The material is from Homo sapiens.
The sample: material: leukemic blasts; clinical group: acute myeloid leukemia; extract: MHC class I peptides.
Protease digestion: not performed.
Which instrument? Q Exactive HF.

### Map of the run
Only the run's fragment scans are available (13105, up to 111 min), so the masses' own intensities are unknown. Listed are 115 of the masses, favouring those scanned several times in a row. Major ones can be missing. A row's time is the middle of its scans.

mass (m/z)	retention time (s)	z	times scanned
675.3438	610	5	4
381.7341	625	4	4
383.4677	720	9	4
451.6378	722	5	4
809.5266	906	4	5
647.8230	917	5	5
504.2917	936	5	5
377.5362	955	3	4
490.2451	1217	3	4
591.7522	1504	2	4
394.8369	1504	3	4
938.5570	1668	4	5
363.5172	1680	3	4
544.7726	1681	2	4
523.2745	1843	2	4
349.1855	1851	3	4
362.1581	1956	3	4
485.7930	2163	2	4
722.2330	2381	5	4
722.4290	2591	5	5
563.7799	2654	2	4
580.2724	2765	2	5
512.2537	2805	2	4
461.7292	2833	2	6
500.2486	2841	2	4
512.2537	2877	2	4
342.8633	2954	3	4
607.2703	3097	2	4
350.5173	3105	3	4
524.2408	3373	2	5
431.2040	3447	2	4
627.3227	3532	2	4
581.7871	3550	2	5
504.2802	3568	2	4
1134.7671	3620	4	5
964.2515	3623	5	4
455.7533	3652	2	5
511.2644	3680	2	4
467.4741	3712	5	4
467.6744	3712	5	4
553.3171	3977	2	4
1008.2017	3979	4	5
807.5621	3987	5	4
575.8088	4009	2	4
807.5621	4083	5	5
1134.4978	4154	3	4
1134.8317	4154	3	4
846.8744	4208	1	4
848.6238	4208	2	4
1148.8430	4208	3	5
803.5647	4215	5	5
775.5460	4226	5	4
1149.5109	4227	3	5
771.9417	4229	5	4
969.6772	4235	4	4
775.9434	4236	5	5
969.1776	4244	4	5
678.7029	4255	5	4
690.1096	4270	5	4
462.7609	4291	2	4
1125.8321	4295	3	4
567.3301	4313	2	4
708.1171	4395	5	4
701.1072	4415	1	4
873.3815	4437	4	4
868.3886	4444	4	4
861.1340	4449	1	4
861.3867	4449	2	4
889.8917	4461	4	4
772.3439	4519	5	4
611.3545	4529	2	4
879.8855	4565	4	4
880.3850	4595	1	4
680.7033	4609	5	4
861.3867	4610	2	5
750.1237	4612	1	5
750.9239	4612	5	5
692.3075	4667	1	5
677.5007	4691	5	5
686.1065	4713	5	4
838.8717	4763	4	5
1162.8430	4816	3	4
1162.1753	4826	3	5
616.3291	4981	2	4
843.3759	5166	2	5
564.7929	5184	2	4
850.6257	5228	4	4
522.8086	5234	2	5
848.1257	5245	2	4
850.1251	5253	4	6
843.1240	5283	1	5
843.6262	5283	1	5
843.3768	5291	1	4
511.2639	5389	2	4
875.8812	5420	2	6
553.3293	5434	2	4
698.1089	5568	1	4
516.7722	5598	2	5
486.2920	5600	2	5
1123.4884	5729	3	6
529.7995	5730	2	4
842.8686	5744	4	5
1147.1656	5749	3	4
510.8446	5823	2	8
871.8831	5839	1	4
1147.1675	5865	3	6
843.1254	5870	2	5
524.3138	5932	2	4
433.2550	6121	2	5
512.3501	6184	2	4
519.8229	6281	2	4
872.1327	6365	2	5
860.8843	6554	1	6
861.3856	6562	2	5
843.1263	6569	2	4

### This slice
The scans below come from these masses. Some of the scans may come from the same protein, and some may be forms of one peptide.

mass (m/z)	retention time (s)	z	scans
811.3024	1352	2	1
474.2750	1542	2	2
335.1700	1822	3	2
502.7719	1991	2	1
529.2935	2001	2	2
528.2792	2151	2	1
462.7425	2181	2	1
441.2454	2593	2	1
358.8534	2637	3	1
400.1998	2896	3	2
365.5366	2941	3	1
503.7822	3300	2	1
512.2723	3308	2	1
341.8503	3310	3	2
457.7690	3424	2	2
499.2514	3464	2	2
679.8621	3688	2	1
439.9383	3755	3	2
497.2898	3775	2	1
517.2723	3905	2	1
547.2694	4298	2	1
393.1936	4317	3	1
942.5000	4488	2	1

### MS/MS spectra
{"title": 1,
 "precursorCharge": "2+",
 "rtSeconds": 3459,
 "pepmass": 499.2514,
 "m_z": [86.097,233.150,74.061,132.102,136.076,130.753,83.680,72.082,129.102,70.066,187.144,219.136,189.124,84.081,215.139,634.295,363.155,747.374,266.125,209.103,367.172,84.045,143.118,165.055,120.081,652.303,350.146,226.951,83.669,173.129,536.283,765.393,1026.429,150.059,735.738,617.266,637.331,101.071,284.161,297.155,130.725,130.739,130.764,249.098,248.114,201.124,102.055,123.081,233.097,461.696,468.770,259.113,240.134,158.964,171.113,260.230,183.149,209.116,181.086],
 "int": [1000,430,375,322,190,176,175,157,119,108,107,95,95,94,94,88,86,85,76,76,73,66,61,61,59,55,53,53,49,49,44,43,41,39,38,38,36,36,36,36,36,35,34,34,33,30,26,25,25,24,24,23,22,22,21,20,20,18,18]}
Peak assignments:
y1	132.102
y2	189.124
b2	209.103
b5	536.283
b6	637.331
y2-H2O	171.113
V immonium	72.082
T immonium	74.061
L/I immonium	86.097
Ranked matches: {"AHVDLTGDGL": "98%"}

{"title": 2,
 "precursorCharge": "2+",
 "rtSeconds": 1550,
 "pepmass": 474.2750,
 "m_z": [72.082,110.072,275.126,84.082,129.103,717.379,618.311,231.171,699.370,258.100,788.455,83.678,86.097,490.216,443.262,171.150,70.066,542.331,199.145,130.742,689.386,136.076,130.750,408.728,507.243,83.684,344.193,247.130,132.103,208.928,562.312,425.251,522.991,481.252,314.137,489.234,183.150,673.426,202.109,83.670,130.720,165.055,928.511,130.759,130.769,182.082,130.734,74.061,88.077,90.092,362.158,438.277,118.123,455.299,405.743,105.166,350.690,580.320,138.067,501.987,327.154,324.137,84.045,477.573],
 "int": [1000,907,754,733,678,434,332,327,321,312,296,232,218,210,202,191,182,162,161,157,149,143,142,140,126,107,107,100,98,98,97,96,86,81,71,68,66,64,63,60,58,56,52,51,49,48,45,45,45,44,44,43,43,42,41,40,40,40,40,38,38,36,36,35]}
Peak assignments:
y1	132.103
y2	231.171
y7	673.426
y8++	405.743
b2	275.126
b3	362.158
b5	490.216
b6	618.311
b7	717.379
b8++	408.728
b7-H2O	699.370
a2	247.130
a7	689.386
int VV-CO	171.150
int VV	199.145
int SGAK	344.193
V immonium	72.082
K-NH3 immonium	84.082
L/I immonium	86.097
H immonium	110.072
Ranked matches: {"HHSGAKVVL": "99%"}

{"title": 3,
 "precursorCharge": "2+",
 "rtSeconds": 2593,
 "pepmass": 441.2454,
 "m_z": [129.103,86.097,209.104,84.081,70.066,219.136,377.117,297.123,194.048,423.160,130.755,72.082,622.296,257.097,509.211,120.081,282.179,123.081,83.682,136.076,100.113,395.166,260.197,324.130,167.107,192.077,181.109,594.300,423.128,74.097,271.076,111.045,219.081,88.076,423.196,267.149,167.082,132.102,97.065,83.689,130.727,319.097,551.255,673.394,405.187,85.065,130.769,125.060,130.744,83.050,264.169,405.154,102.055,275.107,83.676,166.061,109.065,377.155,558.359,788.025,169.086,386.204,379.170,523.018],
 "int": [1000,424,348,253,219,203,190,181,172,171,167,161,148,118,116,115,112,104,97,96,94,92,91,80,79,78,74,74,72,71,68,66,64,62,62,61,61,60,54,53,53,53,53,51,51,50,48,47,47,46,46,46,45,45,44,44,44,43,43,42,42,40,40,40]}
Peak assignments:
y1	132.102
y2	260.197
y6	558.359
y7	673.394
b2	209.104
b3	324.130
b6	509.211
b7	622.296
a2	181.109
a7	594.300
K-NH3 immonium	84.081
L/I immonium	86.097
Ranked matches: {"AHDGAGLKL": "99%"}

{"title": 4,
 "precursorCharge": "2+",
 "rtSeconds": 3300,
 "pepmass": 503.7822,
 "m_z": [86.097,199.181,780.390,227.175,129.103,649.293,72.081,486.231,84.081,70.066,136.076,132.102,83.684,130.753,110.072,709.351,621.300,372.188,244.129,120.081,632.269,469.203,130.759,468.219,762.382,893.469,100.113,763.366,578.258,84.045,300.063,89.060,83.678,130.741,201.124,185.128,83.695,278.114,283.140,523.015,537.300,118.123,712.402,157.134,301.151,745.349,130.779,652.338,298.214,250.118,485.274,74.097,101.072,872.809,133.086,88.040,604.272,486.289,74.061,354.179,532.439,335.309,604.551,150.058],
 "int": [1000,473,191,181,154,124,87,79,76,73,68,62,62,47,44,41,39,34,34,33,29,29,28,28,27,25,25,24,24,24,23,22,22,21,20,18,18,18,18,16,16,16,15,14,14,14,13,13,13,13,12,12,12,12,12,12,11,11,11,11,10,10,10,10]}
Peak assignments:
y1	132.102
y4	537.300
y5	652.338
y6	709.351
y7	780.390
y8	893.469
b2	227.175
b3	298.214
b7	712.402
y7-H2O	762.382
y7-NH3	763.366
a2	199.181
int LA-CO	157.134
int LA	185.128
int DK	244.129
int NY-CO	250.118
int NY	278.114
int GDK	301.151
int AGDK	372.188
K-NH3 immonium	84.081
L/I immonium	86.097
D immonium	88.040
Y immonium	136.076
Ranked matches: {"ILAGDKNYI": "99%"}

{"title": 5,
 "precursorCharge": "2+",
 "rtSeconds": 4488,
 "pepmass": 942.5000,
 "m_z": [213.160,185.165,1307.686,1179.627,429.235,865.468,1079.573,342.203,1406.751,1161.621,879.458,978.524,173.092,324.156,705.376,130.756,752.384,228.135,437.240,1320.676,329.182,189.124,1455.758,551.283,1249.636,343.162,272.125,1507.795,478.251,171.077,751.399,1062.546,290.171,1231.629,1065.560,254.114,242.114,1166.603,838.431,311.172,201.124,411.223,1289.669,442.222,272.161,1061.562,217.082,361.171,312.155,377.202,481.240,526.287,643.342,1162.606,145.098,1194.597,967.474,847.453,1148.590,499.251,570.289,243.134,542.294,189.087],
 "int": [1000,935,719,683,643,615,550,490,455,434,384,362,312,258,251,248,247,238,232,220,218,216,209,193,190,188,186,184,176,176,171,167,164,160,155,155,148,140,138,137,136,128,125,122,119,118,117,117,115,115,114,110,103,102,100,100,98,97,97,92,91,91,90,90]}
Peak assignments:
y2	189.124
y3	290.171
y4	377.202
y5	478.251
y7	705.376
y14	1455.758
b2	213.160
b3	342.203
b4	429.235
b5	526.287
b7	752.384
b8	865.468
b11	1179.627
b12	1307.686
b13	1406.751
b14	1507.795
y3-H2O	272.161
b4-H2O	411.223
b8-H2O	847.453
b10-H2O	1062.546
b11-H2O	1161.621
b11-NH3	1162.606
b12-H2O	1289.669
a2	185.165
int TA-CO	145.098
int TS-H2O	171.077
int TA	173.092
int TS	189.087
int TV	201.124
int ES	217.082
int IN	228.135
int IE	243.134
int INT-H2O	311.172
int PPE	324.156
int INT	329.182
int TSTA	361.171
int PPEI	437.240
int PPEIN	551.283
Ranked matches: {"VIESPPEINTVQVTSTAV": "99%"}

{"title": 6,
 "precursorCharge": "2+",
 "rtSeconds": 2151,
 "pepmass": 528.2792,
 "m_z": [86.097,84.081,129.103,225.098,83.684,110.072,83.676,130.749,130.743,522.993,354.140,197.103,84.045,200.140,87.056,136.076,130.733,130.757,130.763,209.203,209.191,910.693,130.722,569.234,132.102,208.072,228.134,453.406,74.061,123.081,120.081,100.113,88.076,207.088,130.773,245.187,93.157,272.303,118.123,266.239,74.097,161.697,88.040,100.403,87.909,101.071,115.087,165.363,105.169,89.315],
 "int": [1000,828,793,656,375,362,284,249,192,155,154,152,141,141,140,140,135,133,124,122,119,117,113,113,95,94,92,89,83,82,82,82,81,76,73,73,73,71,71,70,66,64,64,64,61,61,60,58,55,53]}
Peak assignments:
y1	132.102
y2	245.187
b2	225.098
b3	354.140
b5	569.234
b2-H2O	207.088
a2	197.103
T immonium	74.061
E-H2O immonium	84.045
K-NH3 immonium	84.081
L/I immonium	86.097
N immonium	87.056
H immonium	110.072
Ranked matches: {"SHENTKNLL": "75%"}

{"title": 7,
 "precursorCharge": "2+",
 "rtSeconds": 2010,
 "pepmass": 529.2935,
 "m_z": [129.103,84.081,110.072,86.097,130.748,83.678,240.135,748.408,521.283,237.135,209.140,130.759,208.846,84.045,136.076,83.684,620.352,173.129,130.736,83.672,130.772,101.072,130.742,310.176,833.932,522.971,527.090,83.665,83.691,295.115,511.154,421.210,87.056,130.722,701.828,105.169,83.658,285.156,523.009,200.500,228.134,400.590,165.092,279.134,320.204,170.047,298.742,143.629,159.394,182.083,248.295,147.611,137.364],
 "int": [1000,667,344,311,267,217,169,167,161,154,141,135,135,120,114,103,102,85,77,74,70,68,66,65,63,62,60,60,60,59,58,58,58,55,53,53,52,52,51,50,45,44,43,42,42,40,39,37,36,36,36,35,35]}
Peak assignments:
y1	182.083
y2	310.176
b2	237.135
b5	521.283
b6	620.352
b7	748.408
y3-NH3	421.210
a2	209.140
int NGI	285.156
Q-NH3 immonium	84.045
K-NH3 immonium	84.081
L/I immonium	86.097
N immonium	87.056
Q immonium	101.072
H immonium	110.072
Y immonium	136.076
Ranked matches: {"HVNGIVQKY": "99%"}

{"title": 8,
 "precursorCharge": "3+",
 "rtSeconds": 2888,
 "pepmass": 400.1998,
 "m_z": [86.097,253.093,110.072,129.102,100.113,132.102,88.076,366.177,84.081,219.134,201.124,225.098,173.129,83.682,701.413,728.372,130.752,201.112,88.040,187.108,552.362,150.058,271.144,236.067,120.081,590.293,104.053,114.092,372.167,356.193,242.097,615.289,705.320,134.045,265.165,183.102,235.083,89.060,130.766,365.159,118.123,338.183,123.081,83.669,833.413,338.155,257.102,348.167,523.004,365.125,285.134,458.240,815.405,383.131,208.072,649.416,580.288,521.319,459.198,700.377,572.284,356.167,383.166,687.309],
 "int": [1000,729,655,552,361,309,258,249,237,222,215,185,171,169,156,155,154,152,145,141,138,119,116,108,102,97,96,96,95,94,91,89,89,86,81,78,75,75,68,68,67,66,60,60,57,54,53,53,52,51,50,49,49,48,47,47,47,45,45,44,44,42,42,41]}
Peak assignments:
y1	132.102
y2	219.134
y3	356.193
y5	590.293
y6	705.320
y7	833.413
b2	253.093
b3	366.177
y1-H2O	114.092
y2-H2O	201.124
y5-H2O	572.284
y6-H2O	687.309
y7-H2O	815.405
b2-H2O	235.083
b3-H2O	348.167
a1	88.040
a2	225.098
a3	338.183
int FH	285.134
int SFH	372.167
int SFHS	459.198
K-NH3 immonium	84.081
L/I immonium	86.097
H immonium	110.072
F immonium	120.081
Ranked matches: {"DHIKDSFHSL": "99%"}

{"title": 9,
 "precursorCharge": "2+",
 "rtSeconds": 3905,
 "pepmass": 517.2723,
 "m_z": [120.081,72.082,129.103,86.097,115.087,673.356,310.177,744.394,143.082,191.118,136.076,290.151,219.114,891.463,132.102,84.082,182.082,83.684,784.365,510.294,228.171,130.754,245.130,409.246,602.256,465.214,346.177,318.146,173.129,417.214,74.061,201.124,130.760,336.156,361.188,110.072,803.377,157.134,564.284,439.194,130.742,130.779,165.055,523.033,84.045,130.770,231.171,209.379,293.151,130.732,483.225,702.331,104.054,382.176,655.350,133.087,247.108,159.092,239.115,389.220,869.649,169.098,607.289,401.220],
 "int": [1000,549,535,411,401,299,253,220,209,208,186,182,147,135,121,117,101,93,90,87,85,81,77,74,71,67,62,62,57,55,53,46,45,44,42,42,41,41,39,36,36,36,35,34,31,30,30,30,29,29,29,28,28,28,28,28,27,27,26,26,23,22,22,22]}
Peak assignments:
y1	182.082
y2	310.177
y3	409.246
y4	510.294
y5	673.356
y6	744.394
y7	891.463
b2	143.082
b3	290.151
b4	361.188
y2-NH3	293.151
y5-H2O	655.350
b6-H2O	607.289
a2	115.087
int TV-CO	173.129
int AF-CO	191.118
int TV	201.124
int AF	219.114
int VK	228.171
int AYT-H2O	318.146
int AYT	336.156
int FAY	382.176
int FAYT	483.225
V immonium	72.082
T immonium	74.061
K-NH3 immonium	84.082
F immonium	120.081
Y immonium	136.076
Ranked matches: {"AAFAYTVKY": "99%"}

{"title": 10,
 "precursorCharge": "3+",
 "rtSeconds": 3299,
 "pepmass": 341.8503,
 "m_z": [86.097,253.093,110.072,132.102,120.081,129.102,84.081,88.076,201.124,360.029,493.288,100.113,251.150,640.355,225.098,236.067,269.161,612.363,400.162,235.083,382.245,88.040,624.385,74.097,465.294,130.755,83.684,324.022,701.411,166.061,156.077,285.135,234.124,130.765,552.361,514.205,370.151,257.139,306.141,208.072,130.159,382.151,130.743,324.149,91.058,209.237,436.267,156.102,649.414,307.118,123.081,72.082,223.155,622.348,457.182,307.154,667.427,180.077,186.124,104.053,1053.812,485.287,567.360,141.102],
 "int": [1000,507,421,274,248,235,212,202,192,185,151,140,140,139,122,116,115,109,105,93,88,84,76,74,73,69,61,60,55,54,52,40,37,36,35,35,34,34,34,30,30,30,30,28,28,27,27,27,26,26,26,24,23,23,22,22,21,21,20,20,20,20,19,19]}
Peak assignments:
y1	132.102
y2	269.161
y3	382.245
y5	567.360
y6	624.385
b2	253.093
b3	400.162
b4	457.182
b5	514.205
y2-H2O	251.150
b2-H2O	235.083
b3-H2O	382.151
a1	88.040
a2	225.098
int GK	186.124
int HF-CO	257.139
int HF	285.135
int GKLH	436.267
K-NH3 immonium	84.081
L/I immonium	86.097
H immonium	110.072
F immonium	120.081
Ranked matches: {"DHFGGKLHL": "99%"}

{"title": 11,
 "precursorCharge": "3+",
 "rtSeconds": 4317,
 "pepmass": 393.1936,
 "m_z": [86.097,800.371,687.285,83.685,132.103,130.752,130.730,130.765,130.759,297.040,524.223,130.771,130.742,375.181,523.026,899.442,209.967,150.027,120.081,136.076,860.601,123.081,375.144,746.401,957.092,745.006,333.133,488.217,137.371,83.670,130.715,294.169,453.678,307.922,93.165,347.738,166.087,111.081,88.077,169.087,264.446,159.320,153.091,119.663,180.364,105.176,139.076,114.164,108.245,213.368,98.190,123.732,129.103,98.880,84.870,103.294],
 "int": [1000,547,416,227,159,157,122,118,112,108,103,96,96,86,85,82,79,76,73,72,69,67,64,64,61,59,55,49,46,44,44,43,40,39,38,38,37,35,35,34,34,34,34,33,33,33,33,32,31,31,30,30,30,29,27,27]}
Peak assignments:
y1	132.103
b2	294.169
b4	524.223
b5	687.285
b6	800.371
b7	899.442
b2-NH3++	139.076
L/I immonium	86.097
Y immonium	136.076
Ranked matches: {"RHDDYLVM(ox)L": "99%"}

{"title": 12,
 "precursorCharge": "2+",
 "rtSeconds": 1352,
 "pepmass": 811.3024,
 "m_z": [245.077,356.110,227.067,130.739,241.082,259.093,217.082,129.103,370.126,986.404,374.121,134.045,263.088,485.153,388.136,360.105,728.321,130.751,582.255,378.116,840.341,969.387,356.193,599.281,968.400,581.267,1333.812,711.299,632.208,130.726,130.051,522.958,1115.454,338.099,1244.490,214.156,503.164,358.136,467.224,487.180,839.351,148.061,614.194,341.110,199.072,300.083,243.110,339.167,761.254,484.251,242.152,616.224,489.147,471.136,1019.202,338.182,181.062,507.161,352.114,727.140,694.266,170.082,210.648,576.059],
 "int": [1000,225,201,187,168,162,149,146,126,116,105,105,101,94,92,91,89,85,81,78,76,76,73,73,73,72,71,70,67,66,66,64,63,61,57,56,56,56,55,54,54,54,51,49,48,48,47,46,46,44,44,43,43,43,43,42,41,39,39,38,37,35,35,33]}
Peak assignments:
y1	134.045
y2	263.088
y3	378.116
y4	507.161
b2	242.152
b3	356.193
b4	484.251
b5	599.281
b6	728.321
b8	986.404
b9	1115.454
b10	1244.490
y2-H2O	245.077
y3-H2O	360.105
y4-H2O	489.147
b3-H2O	338.182
b3-NH3	339.167
b4-NH3	467.224
b5-H2O	581.267
b5-NH3	582.255
b6-NH3	711.299
b7-H2O	839.351
b7-NH3	840.341
b8-H2O	968.400
b8-NH3	969.387
a2	214.156
int EE-H2O	241.082
int NQ	243.110
int EE	259.093
int DEE-H2O	356.110
int NQD	358.136
int EEE-H2O	370.126
int DEE	374.121
int EEE	388.136
int NQDE	487.180
int DEEE	503.164
Ranked matches: {"QINQDEEEEEDED": "90%"}

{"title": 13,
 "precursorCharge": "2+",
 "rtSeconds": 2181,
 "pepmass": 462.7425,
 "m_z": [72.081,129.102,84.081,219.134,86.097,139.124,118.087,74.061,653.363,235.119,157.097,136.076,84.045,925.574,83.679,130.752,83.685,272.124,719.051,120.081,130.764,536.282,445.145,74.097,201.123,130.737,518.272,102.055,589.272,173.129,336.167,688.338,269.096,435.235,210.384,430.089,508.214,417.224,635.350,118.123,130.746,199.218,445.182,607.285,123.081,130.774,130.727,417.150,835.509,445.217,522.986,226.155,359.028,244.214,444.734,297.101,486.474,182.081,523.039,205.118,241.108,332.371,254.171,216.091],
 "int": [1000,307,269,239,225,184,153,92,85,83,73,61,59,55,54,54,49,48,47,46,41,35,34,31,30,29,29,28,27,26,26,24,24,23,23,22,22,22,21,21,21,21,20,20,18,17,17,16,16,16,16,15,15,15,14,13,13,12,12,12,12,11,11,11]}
Peak assignments:
y1	118.087
y2	219.134
y6	653.363
b2	157.097
b3	272.124
b6	607.285
y2-H2O	201.123
y6-H2O	635.350
b6-H2O	589.272
b7-H2O	688.338
a2	129.102
int PH	235.119
int PHT	336.167
int PHTV	435.235
int PHTVT	536.282
V immonium	72.081
T immonium	74.061
Ranked matches: {"VGDPHTVTV": "85%"}

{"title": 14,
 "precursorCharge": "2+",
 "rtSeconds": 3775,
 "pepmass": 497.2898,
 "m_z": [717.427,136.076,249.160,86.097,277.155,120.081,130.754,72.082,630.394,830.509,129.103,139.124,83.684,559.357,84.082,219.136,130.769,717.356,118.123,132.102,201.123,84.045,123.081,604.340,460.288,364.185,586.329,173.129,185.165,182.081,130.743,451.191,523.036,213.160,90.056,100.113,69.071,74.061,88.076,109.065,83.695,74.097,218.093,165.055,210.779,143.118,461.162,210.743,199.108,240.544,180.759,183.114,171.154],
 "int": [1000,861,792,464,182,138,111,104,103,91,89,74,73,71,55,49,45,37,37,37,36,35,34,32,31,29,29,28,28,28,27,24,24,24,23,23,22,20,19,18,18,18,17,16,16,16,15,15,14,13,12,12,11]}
Peak assignments:
y1	132.102
y4	460.288
y5	559.357
y6	630.394
y7	717.427
y8	830.509
b2	277.155
b3	364.185
a2	249.160
int LS-CO	173.129
int LS-H2O	183.114
int LS	201.123
V immonium	72.082
T immonium	74.061
L/I immonium	86.097
Y immonium	136.076
Ranked matches: {"YLSAVRATL": "99%"}

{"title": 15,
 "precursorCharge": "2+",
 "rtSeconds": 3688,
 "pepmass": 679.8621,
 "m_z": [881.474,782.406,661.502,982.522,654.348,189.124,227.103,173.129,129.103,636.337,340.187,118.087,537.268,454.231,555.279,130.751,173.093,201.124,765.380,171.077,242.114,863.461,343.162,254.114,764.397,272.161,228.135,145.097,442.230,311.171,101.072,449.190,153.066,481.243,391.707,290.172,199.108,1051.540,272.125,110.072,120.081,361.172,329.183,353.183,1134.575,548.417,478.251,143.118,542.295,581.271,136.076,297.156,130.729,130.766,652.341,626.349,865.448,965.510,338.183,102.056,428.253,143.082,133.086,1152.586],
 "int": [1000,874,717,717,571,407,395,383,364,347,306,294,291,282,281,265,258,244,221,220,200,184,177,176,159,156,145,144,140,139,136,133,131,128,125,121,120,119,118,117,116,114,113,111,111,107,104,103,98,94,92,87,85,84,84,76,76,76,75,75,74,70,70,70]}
Compared with scan 5, the neutral mass is about 525.28 Da lighter. Shared peaks include that scan's y2, y3 and y5. Moved by the same mass: that scan's b7 to 227.103 (b2 here), b8 to 340.187 (b3 here), b11 to 654.348 (b6 here), b12 to 782.406 (b7 here), b13 to 881.474 (b8 here).
Peak assignments:
y1	118.087
y2	189.124
y3	290.172
y5	478.251
b2	227.103
b3	340.187
b4	454.231
b5	555.279
b6	654.348
b7	782.406
b8	881.474
b9	982.522
y3-H2O	272.161
b5-H2O	537.268
b6-H2O	636.337
b7-H2O	764.397
b7-NH3	765.380
b8-H2O	863.461
b10-H2O	1051.540
b11-H2O	1152.586
a2	199.108
a6	626.349
int TA-CO	145.097
int TA	173.093
int TV-CO	173.129
int TV	201.124
int IN	228.135
int INT-H2O	311.171
int INT	329.183
int TSTA	361.172
int INTV	428.253
Q immonium	101.072
E immonium	102.056
Ranked matches: {"PEINTVQVTSTAV": "99%"}

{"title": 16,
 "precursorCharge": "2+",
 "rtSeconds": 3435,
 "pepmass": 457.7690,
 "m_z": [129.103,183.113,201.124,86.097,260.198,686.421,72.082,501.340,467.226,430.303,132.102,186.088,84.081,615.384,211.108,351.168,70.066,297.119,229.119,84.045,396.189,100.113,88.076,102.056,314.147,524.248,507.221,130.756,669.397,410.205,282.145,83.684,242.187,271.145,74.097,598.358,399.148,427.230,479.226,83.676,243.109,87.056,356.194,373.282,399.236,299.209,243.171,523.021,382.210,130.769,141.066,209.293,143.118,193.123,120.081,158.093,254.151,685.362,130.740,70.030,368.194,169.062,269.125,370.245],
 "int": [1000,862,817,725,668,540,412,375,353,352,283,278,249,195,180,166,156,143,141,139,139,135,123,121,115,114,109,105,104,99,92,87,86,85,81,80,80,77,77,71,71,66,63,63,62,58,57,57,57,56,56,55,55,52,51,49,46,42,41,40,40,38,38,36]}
Peak assignments:
y1	132.102
y2	260.198
y3	373.282
y4	430.303
y5	501.340
y6	615.384
y7	686.421
b2	229.119
y2-H2O	242.187
y2-NH3	243.171
y6-NH3	598.358
y7-NH3	669.397
b2-H2O	211.108
b3-H2O	282.145
b4-H2O	396.189
b5-H2O	467.226
b6-H2O	524.248
a1	102.056
a2	201.124
int AN-CO	158.093
int AN	186.088
int NAG	243.109
int GIK	299.209
int ANAG	314.147
int VANA	356.194
int AGIK	370.245
V immonium	72.082
E-H2O immonium	84.045
K-NH3 immonium	84.081
L/I immonium	86.097
N immonium	87.056
Ranked matches: {"EVANAGIKL": "99%"}

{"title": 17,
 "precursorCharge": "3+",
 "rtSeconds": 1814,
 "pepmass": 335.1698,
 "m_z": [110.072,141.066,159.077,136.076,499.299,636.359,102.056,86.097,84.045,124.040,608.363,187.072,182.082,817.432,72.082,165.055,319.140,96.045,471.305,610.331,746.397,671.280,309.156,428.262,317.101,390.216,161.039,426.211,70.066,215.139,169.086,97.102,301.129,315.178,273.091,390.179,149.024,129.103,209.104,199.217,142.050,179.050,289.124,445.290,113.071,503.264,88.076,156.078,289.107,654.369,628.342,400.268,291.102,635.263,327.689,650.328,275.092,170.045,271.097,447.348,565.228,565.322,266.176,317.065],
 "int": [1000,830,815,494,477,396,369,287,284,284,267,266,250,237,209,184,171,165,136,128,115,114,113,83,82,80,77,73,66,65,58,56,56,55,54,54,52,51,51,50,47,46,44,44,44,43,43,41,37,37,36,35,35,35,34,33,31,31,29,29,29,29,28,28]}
Peak assignments:
y1	182.082
y2	319.140
y3	390.179
y4	503.264
y6	746.397
y7	817.432
b2	187.072
y2-H2O	301.129
a2	159.077
int ASR	315.178
int ASRL	428.262
E-H2O immonium	84.045
L/I immonium	86.097
E immonium	102.056
H immonium	110.072
Y immonium	136.076
Ranked matches: {"GEASRLAHY": "99%"}

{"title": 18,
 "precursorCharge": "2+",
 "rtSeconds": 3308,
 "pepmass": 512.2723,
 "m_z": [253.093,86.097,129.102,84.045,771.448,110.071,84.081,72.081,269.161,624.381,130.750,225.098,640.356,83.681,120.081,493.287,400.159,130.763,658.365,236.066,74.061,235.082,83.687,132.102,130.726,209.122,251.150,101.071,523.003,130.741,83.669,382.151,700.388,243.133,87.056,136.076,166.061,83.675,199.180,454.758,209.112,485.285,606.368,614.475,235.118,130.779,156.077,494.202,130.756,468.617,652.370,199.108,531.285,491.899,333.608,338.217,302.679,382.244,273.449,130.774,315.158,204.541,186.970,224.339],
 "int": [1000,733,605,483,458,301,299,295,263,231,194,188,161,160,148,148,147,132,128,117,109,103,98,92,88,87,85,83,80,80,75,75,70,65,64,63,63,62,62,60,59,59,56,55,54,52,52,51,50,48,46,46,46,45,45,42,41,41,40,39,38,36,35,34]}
Same neutral mass as scan 10, in a different charge state and at about the same time. Recurring here: scan 10's b2, b3, y1, y2, y3 and y6.
Peak assignments:
y1	132.102
y2	269.161
y3	382.244
y6	624.381
y7	771.448
y8++	454.758
b2	253.093
b3	400.159
y2-H2O	251.150
b2-H2O	235.082
b3-H2O	382.151
a2	225.098
K-NH3 immonium	84.081
L/I immonium	86.097
H immonium	110.071
F immonium	120.081
Ranked matches: {"DHFGGKLHL": "99%"}

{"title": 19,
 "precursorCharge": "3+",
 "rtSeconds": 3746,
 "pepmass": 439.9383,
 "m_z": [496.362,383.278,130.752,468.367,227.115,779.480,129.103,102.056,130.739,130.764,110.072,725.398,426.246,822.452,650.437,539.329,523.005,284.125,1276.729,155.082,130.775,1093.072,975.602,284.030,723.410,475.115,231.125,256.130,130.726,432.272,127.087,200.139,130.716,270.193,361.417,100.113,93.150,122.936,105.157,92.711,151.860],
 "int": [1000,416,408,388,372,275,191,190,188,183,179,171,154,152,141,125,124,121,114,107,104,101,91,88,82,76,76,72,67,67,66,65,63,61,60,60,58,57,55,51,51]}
Peak assignments:
y2	227.115
y4	426.246
y5	539.329
y7	725.398
y8	822.452
b2	270.193
b3	383.278
b4	496.362
b6	650.437
b7	779.480
b2-NH3++	127.087
a4	468.367
int PG	155.082
int AK	200.139
int PGE	284.125
E immonium	102.056
H immonium	110.072
Ranked matches: {"RLLLPGELAKHA": "99%"}

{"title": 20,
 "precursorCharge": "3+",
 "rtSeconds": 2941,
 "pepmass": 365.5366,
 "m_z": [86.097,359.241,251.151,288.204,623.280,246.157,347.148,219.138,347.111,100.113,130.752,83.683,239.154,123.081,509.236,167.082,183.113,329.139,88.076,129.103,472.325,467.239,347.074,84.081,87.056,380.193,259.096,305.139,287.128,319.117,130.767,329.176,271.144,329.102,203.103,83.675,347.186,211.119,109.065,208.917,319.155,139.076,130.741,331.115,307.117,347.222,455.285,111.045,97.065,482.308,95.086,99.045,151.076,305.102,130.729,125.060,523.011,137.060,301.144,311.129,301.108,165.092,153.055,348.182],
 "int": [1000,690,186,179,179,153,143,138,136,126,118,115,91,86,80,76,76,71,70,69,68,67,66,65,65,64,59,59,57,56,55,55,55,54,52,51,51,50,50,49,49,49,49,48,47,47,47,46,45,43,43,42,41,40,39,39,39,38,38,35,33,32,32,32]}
Peak assignments:
y2	288.204
y3	359.241
y4	472.325
b2	251.151
b3	380.193
b4	509.236
b5	623.280
L/I immonium	86.097
N immonium	87.056
Ranked matches: {"IHEENIARL": "99%"}

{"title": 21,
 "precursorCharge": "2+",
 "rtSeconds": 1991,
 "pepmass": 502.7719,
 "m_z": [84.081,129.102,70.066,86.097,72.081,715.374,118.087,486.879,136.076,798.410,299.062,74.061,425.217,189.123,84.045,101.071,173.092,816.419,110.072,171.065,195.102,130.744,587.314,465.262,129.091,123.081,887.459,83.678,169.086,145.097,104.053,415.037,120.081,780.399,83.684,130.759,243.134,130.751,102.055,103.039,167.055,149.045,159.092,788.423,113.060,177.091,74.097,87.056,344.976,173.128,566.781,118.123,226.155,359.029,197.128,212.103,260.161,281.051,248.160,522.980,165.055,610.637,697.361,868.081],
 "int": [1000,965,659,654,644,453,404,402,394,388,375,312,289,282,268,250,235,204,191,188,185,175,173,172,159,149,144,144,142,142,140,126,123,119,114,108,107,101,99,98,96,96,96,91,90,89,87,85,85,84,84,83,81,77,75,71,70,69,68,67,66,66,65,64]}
Peak assignments:
y1	118.087
y2	189.123
b5	587.314
b6	715.374
b7	816.419
b8	887.459
b6-H2O	697.361
b7-H2O	798.410
a1	74.061
a7	788.423
V immonium	72.081
E-H2O immonium	84.045
L/I immonium	86.097
Q immonium	101.071
E immonium	102.055
Ranked matches: {"TSREIQTAV": "98%"}

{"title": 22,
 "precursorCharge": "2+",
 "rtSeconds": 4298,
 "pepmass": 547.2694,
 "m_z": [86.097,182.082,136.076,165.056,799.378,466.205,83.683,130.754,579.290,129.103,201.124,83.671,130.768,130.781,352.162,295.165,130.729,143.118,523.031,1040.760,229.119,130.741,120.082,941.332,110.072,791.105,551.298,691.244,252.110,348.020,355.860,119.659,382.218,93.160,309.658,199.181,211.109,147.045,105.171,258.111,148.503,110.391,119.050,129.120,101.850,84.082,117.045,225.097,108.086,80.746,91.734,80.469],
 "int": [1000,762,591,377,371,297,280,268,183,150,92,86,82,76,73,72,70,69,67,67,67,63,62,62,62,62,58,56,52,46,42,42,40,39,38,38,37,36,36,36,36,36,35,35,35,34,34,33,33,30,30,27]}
Peak assignments:
y1	182.082
y2	295.165
b3	352.162
b4	466.205
b5	579.290
b7	799.378
b4-NH3++	225.097
a5	551.298
int HN	252.110
L/I immonium	86.097
H immonium	110.072
Y immonium	136.076
Ranked matches: {"DVHNIYGLY": "99%"}

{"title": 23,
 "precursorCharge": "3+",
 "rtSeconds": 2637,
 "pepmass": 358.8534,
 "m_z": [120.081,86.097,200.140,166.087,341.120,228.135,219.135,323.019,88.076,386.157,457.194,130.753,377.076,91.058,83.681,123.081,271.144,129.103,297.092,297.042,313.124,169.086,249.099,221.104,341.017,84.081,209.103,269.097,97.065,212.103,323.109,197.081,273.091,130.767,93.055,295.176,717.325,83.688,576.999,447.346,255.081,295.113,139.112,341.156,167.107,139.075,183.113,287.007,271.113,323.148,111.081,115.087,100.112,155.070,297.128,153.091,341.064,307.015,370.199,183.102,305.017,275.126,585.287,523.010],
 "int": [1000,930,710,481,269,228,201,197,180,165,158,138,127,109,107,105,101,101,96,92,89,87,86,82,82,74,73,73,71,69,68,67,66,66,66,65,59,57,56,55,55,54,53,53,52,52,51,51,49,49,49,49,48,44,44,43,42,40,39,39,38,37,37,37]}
Peak assignments:
y1	166.087
b2	249.099
b3	386.157
b4	457.194
b5	585.287
a2	221.104
K-NH3 immonium	84.081
L/I immonium	86.097
F immonium	120.081
Ranked matches: {"(pyro)-QHHAKPNIF": "98%"}

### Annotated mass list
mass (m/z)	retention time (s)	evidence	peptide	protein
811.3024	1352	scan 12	QINQDEEEEEDED	-
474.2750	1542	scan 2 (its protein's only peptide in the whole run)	HHSGAKVVL	CCT7 (rests on one peptide)
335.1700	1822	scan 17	GEASRLAHY	H2BC11 (or a close relative)
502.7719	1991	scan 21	TSREIQTAV	H2BC11 (or a close relative)
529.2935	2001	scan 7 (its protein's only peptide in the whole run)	HVNGIVQKY	EDRF1 (rests on one peptide)
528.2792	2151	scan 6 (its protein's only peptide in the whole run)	SHENTKNLL (uncertain)	ZNF280D, if the peptide is right (rests on one peptide)
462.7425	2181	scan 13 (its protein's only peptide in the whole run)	VGDPHTVTV	BRD8 (rests on one peptide)
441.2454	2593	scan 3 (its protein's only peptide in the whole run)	AHDGAGLKL	PLEKHM1 (rests on one peptide)
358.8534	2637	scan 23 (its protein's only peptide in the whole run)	(pyro)-QHHAKPNIF	FADS2 (or a close relative) (rests on one peptide)
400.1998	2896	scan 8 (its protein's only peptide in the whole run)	DHIKDSFHSL	MAX (rests on one peptide)
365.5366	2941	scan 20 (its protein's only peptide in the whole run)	IHEENIARL	RPAP1 (rests on one peptide)
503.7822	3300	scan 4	ILAGDKNYI	ACTN1 (or a close relative)
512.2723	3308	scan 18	DHFGGKLHL	LUC7L2 (or a close relative)
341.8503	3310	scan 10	DHFGGKLHL	LUC7L2 (or a close relative)
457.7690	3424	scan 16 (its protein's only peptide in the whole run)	EVANAGIKL	TRIM24 (rests on one peptide)
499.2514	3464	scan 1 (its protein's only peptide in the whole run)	AHVDLTGDGL	KPTN (rests on one peptide)
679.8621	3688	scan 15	PEINTVQVTSTAV	CSN3 of Bos taurus, a contaminant
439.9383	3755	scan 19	RLLLPGELAKHA	H2BC11 (or a close relative)
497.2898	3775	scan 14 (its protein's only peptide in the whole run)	YLSAVRATL	ARPC4 (rests on one peptide)
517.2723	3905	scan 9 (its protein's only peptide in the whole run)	AAFAYTVKY	UBE2J2 (rests on one peptide)
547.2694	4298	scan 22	DVHNIYGLY	GANAB
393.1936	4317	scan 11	RHDDYLVM(ox)L	RTRAF
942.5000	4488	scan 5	VIESPPEINTVQVTSTAV	CSN3 of Bos taurus, a contaminant

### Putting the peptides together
- Scans 5 and 15: 2 peptides of Kappa-casein (CSN3, P02668, Bos taurus), a common contaminant. These scans cover residues 173-190 of its 190 residues.
- Scans 17, 19 and 21: 3 peptides of Histone H2B type 1-J (H2BC11, P06899). These scans cover residues 76-84 and 91-111 of its 126 residues. Each could also come from a close relative.